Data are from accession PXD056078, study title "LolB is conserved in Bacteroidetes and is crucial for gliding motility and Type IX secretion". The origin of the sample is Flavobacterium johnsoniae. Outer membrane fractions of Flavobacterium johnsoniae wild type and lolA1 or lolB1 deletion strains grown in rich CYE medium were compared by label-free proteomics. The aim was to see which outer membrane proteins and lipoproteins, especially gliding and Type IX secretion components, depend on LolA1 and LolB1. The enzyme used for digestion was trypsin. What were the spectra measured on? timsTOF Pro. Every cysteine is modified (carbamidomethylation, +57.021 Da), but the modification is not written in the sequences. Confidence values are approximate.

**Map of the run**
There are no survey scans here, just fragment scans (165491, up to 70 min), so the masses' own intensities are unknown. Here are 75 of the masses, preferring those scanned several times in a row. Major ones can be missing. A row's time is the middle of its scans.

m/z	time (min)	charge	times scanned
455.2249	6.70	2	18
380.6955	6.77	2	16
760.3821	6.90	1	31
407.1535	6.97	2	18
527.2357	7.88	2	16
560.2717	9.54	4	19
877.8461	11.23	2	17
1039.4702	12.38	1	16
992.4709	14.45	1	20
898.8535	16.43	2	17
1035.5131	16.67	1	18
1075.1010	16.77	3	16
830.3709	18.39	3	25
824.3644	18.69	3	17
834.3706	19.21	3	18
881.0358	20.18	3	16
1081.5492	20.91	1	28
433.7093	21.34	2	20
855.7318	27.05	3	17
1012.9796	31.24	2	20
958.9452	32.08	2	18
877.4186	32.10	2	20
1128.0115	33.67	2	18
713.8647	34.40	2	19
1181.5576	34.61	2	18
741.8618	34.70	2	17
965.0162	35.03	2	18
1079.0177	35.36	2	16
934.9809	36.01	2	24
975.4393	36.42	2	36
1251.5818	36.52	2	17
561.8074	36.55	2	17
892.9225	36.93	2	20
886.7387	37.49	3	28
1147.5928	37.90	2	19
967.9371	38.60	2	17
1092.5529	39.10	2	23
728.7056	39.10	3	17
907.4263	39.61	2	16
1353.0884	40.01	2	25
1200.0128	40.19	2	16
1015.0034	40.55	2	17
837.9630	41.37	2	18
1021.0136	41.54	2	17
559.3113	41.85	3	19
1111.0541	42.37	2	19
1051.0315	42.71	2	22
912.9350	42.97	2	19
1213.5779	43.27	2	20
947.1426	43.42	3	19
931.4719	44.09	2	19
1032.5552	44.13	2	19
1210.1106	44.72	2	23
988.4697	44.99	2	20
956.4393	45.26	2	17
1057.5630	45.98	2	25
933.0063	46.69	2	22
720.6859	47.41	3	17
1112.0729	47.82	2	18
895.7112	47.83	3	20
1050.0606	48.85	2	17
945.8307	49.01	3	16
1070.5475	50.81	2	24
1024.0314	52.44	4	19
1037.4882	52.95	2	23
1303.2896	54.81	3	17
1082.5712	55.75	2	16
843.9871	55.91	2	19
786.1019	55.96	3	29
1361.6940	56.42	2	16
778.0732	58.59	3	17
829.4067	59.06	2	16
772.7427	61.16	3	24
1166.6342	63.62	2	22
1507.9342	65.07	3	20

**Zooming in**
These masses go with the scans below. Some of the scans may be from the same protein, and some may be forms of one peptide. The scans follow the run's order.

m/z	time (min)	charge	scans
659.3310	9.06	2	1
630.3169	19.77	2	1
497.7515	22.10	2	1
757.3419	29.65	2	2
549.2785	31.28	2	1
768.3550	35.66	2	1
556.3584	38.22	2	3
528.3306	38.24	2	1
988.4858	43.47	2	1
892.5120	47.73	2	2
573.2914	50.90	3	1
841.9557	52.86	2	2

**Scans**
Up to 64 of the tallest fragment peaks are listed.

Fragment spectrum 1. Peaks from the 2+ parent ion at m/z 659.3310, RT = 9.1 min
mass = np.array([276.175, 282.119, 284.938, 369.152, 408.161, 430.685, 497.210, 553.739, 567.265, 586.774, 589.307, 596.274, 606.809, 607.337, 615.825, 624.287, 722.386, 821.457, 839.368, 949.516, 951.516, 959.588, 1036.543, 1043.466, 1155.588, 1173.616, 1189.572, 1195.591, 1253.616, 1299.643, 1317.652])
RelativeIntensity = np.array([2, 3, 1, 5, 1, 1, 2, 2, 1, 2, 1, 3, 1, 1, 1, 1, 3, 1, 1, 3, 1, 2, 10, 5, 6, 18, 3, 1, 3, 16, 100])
Candidates:
1. SGHSGAVNEGFKK, confident, 99%
Marked peaks:
- 282.12: b3
- 369.15: b4
- 408.16: b5-H2O
- 497.21: b6
- 596.27: b7
- 606.81: y12-H2O++
- 615.83: y12++
- 722.39: y6
- 821.46: y7
- 839.37: b9
- 949.52: y9
- 1036.54: y10
- 1043.47: b11
- 1155.59: y11-H2O
- 1173.62: y11
- 1317.65: parent

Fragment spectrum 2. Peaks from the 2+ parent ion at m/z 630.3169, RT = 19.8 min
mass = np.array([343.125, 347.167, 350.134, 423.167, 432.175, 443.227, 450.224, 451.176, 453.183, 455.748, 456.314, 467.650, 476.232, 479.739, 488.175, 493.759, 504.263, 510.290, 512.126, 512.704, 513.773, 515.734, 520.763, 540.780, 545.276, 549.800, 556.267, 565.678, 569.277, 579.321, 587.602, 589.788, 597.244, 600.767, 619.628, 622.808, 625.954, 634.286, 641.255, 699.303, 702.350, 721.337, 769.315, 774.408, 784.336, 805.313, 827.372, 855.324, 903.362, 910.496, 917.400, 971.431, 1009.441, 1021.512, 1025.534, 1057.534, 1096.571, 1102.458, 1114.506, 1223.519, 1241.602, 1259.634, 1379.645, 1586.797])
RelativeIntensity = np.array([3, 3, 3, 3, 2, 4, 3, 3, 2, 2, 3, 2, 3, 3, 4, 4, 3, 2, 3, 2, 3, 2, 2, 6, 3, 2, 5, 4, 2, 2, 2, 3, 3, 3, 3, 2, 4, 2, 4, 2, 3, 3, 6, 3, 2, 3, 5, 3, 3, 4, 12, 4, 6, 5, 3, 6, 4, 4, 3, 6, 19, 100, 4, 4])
Candidates:
1. YADTHTDLPVK, fairly confident, 90%
Marked peaks:
- 350.13: b3
- 451.18: b4
- 455.75: y8++
- 456.31: y4
- 504.26: y9-H2O++
- 910.50: y8
- 917.40: b8
- 1025.53: y9
- 1096.57: y10

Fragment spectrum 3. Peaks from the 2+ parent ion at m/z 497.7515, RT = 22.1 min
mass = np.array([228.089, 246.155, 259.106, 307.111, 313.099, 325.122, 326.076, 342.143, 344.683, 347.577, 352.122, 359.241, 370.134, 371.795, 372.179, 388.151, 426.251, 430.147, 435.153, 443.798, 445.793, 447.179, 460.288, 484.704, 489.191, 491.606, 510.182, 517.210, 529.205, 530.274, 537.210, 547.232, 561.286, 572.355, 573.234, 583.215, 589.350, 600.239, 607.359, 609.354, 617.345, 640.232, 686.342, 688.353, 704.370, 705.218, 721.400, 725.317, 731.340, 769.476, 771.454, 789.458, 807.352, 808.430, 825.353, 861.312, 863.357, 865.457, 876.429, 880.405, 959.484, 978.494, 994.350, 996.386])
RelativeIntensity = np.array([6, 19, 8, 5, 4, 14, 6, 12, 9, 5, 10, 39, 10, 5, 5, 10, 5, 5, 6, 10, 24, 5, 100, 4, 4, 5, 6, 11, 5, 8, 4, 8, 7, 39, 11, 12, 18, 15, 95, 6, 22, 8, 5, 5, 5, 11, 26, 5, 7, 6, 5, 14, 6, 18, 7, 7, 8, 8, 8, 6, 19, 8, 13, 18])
Candidates:
1. EGSNFTIAR, confident, 99%
Marked peaks:
- 246.16: y2
- 259.11: internal-GSN
- 359.24: y3
- 370.13: b4-H2O
- 388.15: b4
- 460.29: y4
- 517.21: b5-H2O
- 589.35: y5-H2O
- 607.36: y5
- 704.37: y6-NH3
- 721.40: y6
- 731.34: b7-H2O
- 808.43: y7
- 865.46: y8

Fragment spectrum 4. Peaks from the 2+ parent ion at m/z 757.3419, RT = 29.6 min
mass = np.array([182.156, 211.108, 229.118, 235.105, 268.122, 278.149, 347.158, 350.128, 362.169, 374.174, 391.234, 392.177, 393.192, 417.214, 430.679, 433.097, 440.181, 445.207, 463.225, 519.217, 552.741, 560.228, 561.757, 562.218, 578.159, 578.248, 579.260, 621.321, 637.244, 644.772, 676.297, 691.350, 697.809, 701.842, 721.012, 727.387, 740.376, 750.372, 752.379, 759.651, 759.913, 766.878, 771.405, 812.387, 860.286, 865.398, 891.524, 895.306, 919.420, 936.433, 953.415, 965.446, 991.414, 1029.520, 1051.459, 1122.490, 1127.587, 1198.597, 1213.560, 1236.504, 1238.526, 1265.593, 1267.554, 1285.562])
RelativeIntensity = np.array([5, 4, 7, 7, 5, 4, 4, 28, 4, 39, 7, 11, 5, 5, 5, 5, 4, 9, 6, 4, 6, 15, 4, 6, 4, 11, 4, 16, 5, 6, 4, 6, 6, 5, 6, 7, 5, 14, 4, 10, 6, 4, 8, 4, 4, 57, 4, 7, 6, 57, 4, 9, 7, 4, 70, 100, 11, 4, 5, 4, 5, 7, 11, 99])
Candidates:
1. EVYADADETELMK, confident, 99%
Marked peaks:
- 211.11: b2-H2O
- 229.12: b2
- 235.11: internal-YA
- 278.15: y2
- 374.17: b3-H2O
- 391.23: y3
- 392.18: b3
- 445.21: b4-H2O
- 463.23: b4
- 552.74: y10-H2O++
- 560.23: b5-H2O
- 561.76: y10++
- 578.25: b5
- 621.32: y5
- 750.37: y6
- 865.40: y7
- 919.42: y8-NH3
- 936.43: y8
- 1051.46: y9
- 1122.49: y10
- 1236.50: b11
- 1267.55: y11-H2O
- 1285.56: y11

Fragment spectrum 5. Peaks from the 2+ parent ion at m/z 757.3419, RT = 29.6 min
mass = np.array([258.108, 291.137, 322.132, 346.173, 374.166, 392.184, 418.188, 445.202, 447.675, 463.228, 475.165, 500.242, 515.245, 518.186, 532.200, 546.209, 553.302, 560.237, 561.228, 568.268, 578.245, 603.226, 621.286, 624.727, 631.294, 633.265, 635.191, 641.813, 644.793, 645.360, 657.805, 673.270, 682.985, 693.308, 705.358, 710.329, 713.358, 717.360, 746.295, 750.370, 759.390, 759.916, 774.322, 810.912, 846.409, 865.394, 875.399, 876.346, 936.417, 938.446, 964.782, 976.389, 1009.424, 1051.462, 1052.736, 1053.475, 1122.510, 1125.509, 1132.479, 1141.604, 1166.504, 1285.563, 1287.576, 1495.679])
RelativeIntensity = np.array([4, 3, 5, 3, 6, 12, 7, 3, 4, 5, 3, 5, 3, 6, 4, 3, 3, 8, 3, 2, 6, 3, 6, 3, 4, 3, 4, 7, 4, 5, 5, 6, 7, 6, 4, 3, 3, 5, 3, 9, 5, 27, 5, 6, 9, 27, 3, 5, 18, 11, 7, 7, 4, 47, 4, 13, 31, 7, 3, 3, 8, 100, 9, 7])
Same precursor as scan 4 and at about the same time. The peaks in common include that scan's b3, b5, y6, y7, y9, y10 and y11.
Candidates:
1. EVYADADETELMK, confident, 99%
Marked peaks:
- 258.11: internal-ADA
- 374.17: b3-H2O
- 392.18: b3
- 445.20: b4-H2O
- 475.17: internal-DETE
- 560.24: b5-H2O
- 578.25: b5
- 746.30: b7-H2O
- 750.37: y6
- 865.39: y7
- 976.39: b9-H2O
- 1051.46: y9
- 1122.51: y10
- 1285.56: y11

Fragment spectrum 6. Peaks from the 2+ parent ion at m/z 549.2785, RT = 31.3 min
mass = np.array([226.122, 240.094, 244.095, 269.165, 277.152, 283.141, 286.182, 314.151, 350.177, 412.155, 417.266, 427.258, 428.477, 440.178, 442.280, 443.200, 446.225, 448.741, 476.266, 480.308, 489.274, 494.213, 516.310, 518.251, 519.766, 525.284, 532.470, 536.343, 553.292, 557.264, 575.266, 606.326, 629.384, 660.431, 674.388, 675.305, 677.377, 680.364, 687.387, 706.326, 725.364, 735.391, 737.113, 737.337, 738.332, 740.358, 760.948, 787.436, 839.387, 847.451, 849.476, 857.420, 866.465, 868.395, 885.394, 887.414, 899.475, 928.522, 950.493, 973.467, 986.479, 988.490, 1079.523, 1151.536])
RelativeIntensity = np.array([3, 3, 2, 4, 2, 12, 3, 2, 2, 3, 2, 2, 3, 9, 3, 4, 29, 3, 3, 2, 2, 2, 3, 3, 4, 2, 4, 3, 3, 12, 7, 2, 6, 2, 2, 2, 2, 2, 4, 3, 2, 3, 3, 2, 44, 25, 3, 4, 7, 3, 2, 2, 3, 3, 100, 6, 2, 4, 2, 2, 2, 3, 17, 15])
Candidates:
1. LVFYEPSDK, confident, 99%
Marked peaks:
- 440.18: internal-FYE
- 443.20: y7++
- 446.23: y4
- 557.26: y5-H2O
- 575.27: y5
- 738.33: y6
- 885.39: y7

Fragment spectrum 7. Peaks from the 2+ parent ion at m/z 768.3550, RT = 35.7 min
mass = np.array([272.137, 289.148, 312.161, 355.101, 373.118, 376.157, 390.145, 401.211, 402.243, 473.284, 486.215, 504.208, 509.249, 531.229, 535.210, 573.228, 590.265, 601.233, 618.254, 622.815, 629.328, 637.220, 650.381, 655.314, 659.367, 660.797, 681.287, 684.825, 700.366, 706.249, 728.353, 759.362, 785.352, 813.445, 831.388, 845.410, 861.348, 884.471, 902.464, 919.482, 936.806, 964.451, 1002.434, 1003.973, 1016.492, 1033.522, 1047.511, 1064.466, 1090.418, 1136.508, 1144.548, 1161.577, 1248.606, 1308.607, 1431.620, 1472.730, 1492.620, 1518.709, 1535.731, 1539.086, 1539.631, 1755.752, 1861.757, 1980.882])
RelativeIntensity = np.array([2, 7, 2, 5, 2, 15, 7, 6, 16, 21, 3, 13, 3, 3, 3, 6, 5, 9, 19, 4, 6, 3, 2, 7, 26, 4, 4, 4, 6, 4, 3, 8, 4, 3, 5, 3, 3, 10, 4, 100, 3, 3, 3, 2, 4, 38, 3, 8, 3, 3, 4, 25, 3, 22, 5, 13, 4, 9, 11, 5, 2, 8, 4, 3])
Candidates:
1. QYMNDALALDPER, fairly confident, 90%
Marked peaks:
- 401.21: y3
- 629.33: y5
- 700.37: y6
- 706.25: b6-NH3
- 759.36: parent-H2O++
- 813.45: y7
- 884.47: y8
Likely interfering peptide: DIM[Oxidation]QNPYWAINR (2+, m/z 768.87): y3 402.24, y4 473.28, b4 504.21, b5 618.25, y7 919.48, y8 1033.52, y9 1161.58, y10 1308.61

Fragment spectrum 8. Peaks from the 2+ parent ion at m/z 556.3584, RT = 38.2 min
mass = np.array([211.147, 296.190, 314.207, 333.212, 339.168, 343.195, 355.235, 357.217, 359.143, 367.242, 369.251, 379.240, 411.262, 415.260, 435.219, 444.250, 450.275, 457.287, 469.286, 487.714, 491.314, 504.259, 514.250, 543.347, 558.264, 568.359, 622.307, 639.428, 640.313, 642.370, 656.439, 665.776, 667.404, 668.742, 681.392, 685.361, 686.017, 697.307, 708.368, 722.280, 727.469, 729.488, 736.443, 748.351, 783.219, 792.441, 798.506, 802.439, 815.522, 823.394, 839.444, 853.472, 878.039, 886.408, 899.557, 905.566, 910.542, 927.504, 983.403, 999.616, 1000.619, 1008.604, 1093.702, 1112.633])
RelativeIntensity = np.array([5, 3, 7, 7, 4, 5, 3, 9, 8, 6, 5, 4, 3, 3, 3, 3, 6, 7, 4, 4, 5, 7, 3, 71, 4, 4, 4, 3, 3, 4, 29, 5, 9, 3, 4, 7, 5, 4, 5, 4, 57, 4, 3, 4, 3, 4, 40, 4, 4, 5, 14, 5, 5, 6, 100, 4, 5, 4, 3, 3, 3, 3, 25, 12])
Candidates:
1. LVTAAIPIVSK, confident, 99%
Marked peaks:
- 314.21: b3
- 333.21: y3
- 343.20: internal-VTAA
- 355.24: y7-H2O++
- 450.28: y9++
- 543.35: y5
- 656.44: y6
- 727.47: y7
- 798.51: y8
- 899.56: y9

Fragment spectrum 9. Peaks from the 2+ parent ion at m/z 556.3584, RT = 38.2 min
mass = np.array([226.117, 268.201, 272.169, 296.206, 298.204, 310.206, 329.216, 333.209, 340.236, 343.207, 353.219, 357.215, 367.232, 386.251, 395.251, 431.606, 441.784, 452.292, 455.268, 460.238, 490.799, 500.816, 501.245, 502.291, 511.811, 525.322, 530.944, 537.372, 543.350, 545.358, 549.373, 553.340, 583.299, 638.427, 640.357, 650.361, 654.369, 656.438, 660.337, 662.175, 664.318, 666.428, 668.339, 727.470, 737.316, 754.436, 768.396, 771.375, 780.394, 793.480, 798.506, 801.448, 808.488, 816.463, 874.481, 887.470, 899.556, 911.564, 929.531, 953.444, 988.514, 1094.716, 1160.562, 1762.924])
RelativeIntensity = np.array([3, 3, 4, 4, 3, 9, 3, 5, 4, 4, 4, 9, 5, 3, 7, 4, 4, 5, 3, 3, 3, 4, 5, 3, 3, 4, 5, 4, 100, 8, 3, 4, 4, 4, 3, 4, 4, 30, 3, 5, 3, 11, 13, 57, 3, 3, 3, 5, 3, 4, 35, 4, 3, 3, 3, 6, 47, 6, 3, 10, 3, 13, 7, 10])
The same precursor as scan 8 and at about the same time. Shared peaks include that scan's y3, y5, y6, y7, y8 and y9.
Candidates:
1. LVTAAIPIVSK, confident, 99%
Marked peaks:
- 333.21: y3
- 353.22: internal-AAIP
- 357.22: internal-TAAI
- 367.23: b4-H2O
- 543.35: y5
- 638.43: y6-H2O
- 656.44: y6
- 666.43: b7
- 727.47: y7
- 798.51: y8
- 899.56: y9

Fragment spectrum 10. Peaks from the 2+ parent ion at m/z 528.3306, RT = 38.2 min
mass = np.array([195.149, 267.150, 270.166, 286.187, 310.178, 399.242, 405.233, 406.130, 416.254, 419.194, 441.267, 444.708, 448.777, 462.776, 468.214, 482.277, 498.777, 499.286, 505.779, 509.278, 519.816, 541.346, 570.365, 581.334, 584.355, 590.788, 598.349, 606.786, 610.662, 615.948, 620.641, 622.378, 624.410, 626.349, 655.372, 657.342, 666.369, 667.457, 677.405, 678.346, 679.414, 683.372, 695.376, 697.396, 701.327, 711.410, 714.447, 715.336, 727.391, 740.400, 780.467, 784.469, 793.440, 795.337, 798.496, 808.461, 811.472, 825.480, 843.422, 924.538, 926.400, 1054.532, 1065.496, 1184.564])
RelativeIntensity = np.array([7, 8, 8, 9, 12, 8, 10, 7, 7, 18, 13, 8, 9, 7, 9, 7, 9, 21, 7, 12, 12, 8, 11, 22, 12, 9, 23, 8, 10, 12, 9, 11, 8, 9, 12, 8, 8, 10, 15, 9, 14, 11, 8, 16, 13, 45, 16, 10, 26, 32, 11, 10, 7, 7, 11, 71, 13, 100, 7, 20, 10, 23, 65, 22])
Candidates:
1. IKEQVLNVL, fairly confident, 90%
Marked peaks:
- 441.27: y4-NH3
- 462.78: b8++
- 499.29: b4
- 519.82: parent-NH3++
- 581.33: b5-NH3
- 598.35: b5
- 808.46: b7-NH3
- 825.48: b7
- 924.54: b8

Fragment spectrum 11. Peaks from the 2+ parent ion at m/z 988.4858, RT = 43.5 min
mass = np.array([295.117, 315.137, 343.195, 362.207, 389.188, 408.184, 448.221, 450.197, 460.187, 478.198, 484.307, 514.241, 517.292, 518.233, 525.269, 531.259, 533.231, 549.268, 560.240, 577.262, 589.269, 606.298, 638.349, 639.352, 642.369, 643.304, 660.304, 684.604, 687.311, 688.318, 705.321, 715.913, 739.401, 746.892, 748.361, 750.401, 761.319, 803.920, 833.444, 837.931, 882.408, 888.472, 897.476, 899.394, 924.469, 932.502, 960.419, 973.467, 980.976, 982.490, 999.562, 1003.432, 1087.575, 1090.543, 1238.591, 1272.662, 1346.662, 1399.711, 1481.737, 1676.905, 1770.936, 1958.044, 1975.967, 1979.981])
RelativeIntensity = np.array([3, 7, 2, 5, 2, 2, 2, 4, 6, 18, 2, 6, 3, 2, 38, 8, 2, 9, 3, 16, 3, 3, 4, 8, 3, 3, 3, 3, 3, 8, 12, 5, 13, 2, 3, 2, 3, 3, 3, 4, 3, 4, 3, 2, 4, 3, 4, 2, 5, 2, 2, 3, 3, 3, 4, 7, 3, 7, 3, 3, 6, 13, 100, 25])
Candidates:
1. EGQYVGAGQSLFTIYTNK, fairly confident, 90%
Marked peaks:
- 362.21: y3
- 448.22: internal-GQYV
- 450.20: a4
- 460.19: b4-H2O
- 478.20: b4
- 525.27: y4
- 549.27: a5
- 560.24: b5-NH3
- 577.26: b5
- 638.35: y5
- 687.31: b7-H2O
- 705.32: b7
- 739.40: y6
- 960.42: b10-NH3
- 999.56: y8
- 1399.71: y13
- 1481.74: y14-NH3

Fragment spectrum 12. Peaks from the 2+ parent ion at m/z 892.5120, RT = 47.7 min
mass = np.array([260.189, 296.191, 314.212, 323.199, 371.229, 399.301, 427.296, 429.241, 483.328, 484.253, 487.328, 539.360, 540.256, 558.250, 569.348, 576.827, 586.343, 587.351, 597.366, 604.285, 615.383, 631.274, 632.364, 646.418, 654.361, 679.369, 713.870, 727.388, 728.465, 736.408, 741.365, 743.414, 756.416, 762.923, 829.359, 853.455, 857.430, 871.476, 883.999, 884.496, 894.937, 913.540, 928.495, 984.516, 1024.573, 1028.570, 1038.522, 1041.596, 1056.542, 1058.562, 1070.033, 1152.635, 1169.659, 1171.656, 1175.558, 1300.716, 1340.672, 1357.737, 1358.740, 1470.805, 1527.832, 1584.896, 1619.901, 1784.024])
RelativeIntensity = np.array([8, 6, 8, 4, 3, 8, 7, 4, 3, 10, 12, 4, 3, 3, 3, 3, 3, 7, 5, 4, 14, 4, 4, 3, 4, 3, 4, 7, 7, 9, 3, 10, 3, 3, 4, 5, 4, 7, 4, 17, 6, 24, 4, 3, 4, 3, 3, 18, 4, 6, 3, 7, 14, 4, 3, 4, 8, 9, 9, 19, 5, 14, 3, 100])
Candidates:
1. LSLLGMQQGQIQQVLK, confident, 99%
Marked peaks:
- 296.19: b3-H2O
- 314.21: b3
- 371.23: internal-SLLG
- 399.30: a4
- 427.30: b4
- 487.33: y4
- 576.83: y10-NH3++
- 615.38: y5
- 679.37: y12++
- 727.39: y13-NH3++
- 728.47: y6
- 743.41: b7
- 853.46: b8-H2O
- 871.48: b8
- 884.00: parent-NH3++
- 913.54: y8
- 928.50: b9
- 1024.57: y9-NH3
- 1038.52: b10-H2O
- 1041.60: y9
- 1056.54: b10
- 1152.64: y10-NH3
- 1169.66: y10
- 1300.72: y11
- 1357.74: y12
- 1358.74: y12 M+1
- 1470.81: y13
- 1619.90: b15-H2O
- 1784.02: parent

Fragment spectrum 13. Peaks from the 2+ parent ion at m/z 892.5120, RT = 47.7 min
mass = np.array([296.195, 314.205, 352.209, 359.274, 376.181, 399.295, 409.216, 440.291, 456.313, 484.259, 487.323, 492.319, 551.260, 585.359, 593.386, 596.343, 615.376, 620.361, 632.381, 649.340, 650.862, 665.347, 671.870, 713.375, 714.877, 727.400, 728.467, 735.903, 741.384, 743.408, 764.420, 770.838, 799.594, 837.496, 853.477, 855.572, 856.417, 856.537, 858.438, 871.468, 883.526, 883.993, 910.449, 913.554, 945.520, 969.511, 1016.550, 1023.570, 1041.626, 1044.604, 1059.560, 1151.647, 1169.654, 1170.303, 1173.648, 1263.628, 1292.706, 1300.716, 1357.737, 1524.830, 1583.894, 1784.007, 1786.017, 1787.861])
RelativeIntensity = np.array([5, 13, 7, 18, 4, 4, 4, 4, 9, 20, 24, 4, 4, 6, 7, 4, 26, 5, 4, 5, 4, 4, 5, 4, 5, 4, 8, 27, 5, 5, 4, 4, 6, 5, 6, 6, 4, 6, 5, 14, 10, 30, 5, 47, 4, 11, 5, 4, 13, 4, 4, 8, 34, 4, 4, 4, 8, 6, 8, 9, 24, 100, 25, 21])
Same precursor as scan 12 and at about the same time. The peaks in common include scan 12's b7, b8, y4, y5, y6, y8, y11 and y12.
Candidates:
1. LSLLGMQQGQIQQVLK, confident, 99%
Marked peaks:
- 296.20: b3-H2O
- 314.21: b3
- 487.32: y4
- 615.38: y5
- 650.86: y11++
- 727.40: y13-NH3++
- 728.47: y6
- 735.90: y13++
- 743.41: b7
- 853.48: b8-H2O
- 856.54: y7
- 871.47: b8
- 883.99: parent-NH3++
- 913.55: y8
- 1151.65: b11-H2O
- 1169.65: b11
- 1300.72: y11
- 1357.74: y12
- 1524.83: b14
- 1583.89: y14
- 1784.01: parent

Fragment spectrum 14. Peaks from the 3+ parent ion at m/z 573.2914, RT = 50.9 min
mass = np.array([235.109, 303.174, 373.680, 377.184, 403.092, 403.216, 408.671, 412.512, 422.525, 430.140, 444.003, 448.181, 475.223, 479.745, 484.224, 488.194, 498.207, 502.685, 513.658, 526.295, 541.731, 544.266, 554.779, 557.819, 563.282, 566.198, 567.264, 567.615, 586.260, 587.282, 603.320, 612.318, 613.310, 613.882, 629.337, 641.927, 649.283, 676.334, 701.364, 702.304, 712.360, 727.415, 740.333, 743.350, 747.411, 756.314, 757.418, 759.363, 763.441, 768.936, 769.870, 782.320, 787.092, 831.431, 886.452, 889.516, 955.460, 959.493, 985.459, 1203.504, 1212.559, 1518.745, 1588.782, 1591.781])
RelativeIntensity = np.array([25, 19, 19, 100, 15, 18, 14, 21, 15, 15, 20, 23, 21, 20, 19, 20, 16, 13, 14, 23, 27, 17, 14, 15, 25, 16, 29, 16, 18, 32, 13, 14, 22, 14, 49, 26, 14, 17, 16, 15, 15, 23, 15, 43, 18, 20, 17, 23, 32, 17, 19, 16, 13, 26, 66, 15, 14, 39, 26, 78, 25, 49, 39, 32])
Candidates: unidentified

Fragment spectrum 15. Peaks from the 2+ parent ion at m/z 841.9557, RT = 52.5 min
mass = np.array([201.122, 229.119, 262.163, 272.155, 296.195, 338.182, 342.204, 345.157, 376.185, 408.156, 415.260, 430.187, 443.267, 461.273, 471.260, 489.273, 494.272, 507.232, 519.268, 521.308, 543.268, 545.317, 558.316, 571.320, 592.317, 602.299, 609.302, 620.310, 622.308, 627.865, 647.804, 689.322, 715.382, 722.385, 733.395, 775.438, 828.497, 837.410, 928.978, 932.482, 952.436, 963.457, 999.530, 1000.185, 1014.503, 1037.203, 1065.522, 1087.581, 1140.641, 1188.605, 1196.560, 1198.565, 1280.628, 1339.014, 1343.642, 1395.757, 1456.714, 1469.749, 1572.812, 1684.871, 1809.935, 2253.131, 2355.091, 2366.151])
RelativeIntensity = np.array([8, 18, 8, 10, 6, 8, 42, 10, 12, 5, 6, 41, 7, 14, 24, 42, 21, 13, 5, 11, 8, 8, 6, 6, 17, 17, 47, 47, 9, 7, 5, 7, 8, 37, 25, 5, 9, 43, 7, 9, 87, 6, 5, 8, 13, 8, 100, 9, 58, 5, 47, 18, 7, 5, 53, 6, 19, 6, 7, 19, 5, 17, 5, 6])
Candidates:
1. GWWLPQSAVLNLGNK, tentative, 60%
Marked peaks:
- 430.19: b3
- 543.27: b4
- 622.31: b5-H2O
- 828.50: y8
- 837.41: b7-H2O
- 1140.64: y11
Likely interfering peptide: EVIFMIDDIDGVYR (2+, m/z 842.92): b2 229.12, y2 338.18, b3 342.20, b4 489.27, y4 494.27, y5 609.30, b5 620.31, y6 722.39, b6 733.40, y8 952.44, y9 1065.52, y10 1196.56, y12 1456.71

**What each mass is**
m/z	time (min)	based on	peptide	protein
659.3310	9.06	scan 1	SGHSGAVNEGFKK	Esterase (A5FDB5)
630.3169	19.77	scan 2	YADTHTDLPVK	Esterase (A5FDB5)
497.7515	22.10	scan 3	EGSNFTIAR	Hypothetical lipoprotein (A5FFD2)
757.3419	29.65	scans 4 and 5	EVYADADETELMK	YicC family protein (A0A1J7BY47)
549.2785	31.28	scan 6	LVFYEPSDK	Hypothetical lipoprotein (A5FFD2)
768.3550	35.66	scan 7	QYMNDALALDPER	YicC family protein (A0A1J7BY47)
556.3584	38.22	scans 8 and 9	LVTAAIPIVSK	Hypothetical lipoprotein (A5FFD2)
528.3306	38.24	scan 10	IKEQVLNVL	YicC family protein (A0A1J7BY47)
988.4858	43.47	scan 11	EGQYVGAGQSLFTIYTNK	Hypothetical lipoprotein (A5FFD2)
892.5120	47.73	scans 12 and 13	LSLLGMQQGQIQQVLK	Hypothetical lipoprotein (A5FFD2)
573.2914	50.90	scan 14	unknown	-
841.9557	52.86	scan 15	GWWLPQSAVLNLGNK (uncertain)	Hypothetical lipoprotein (A5FFD2), if the peptide is right

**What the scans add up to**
- Scans 1 and 2: 2 peptides of Esterase (Fjoh_3791, A5FDB5). These scans cover residues 190-200 and 242-254 of its 262 residues.
- Scans 3, 6, 8, 9, 11, 12 and 13: 5 peptides of Hypothetical lipoprotein (Fjoh_3071, A5FFD2). These scans cover residues 188-203, 275-292, 314-322, 339-347 and 360-370 of its 446 residues. Scan 15 may belong here too.
- Scans 4, 5, 7 and 10: 3 peptides of YicC family protein (BKM63_04880, A0A1J7BY47). These scans cover residues 93-105, 164-176 and 278-286 of its 286 residues.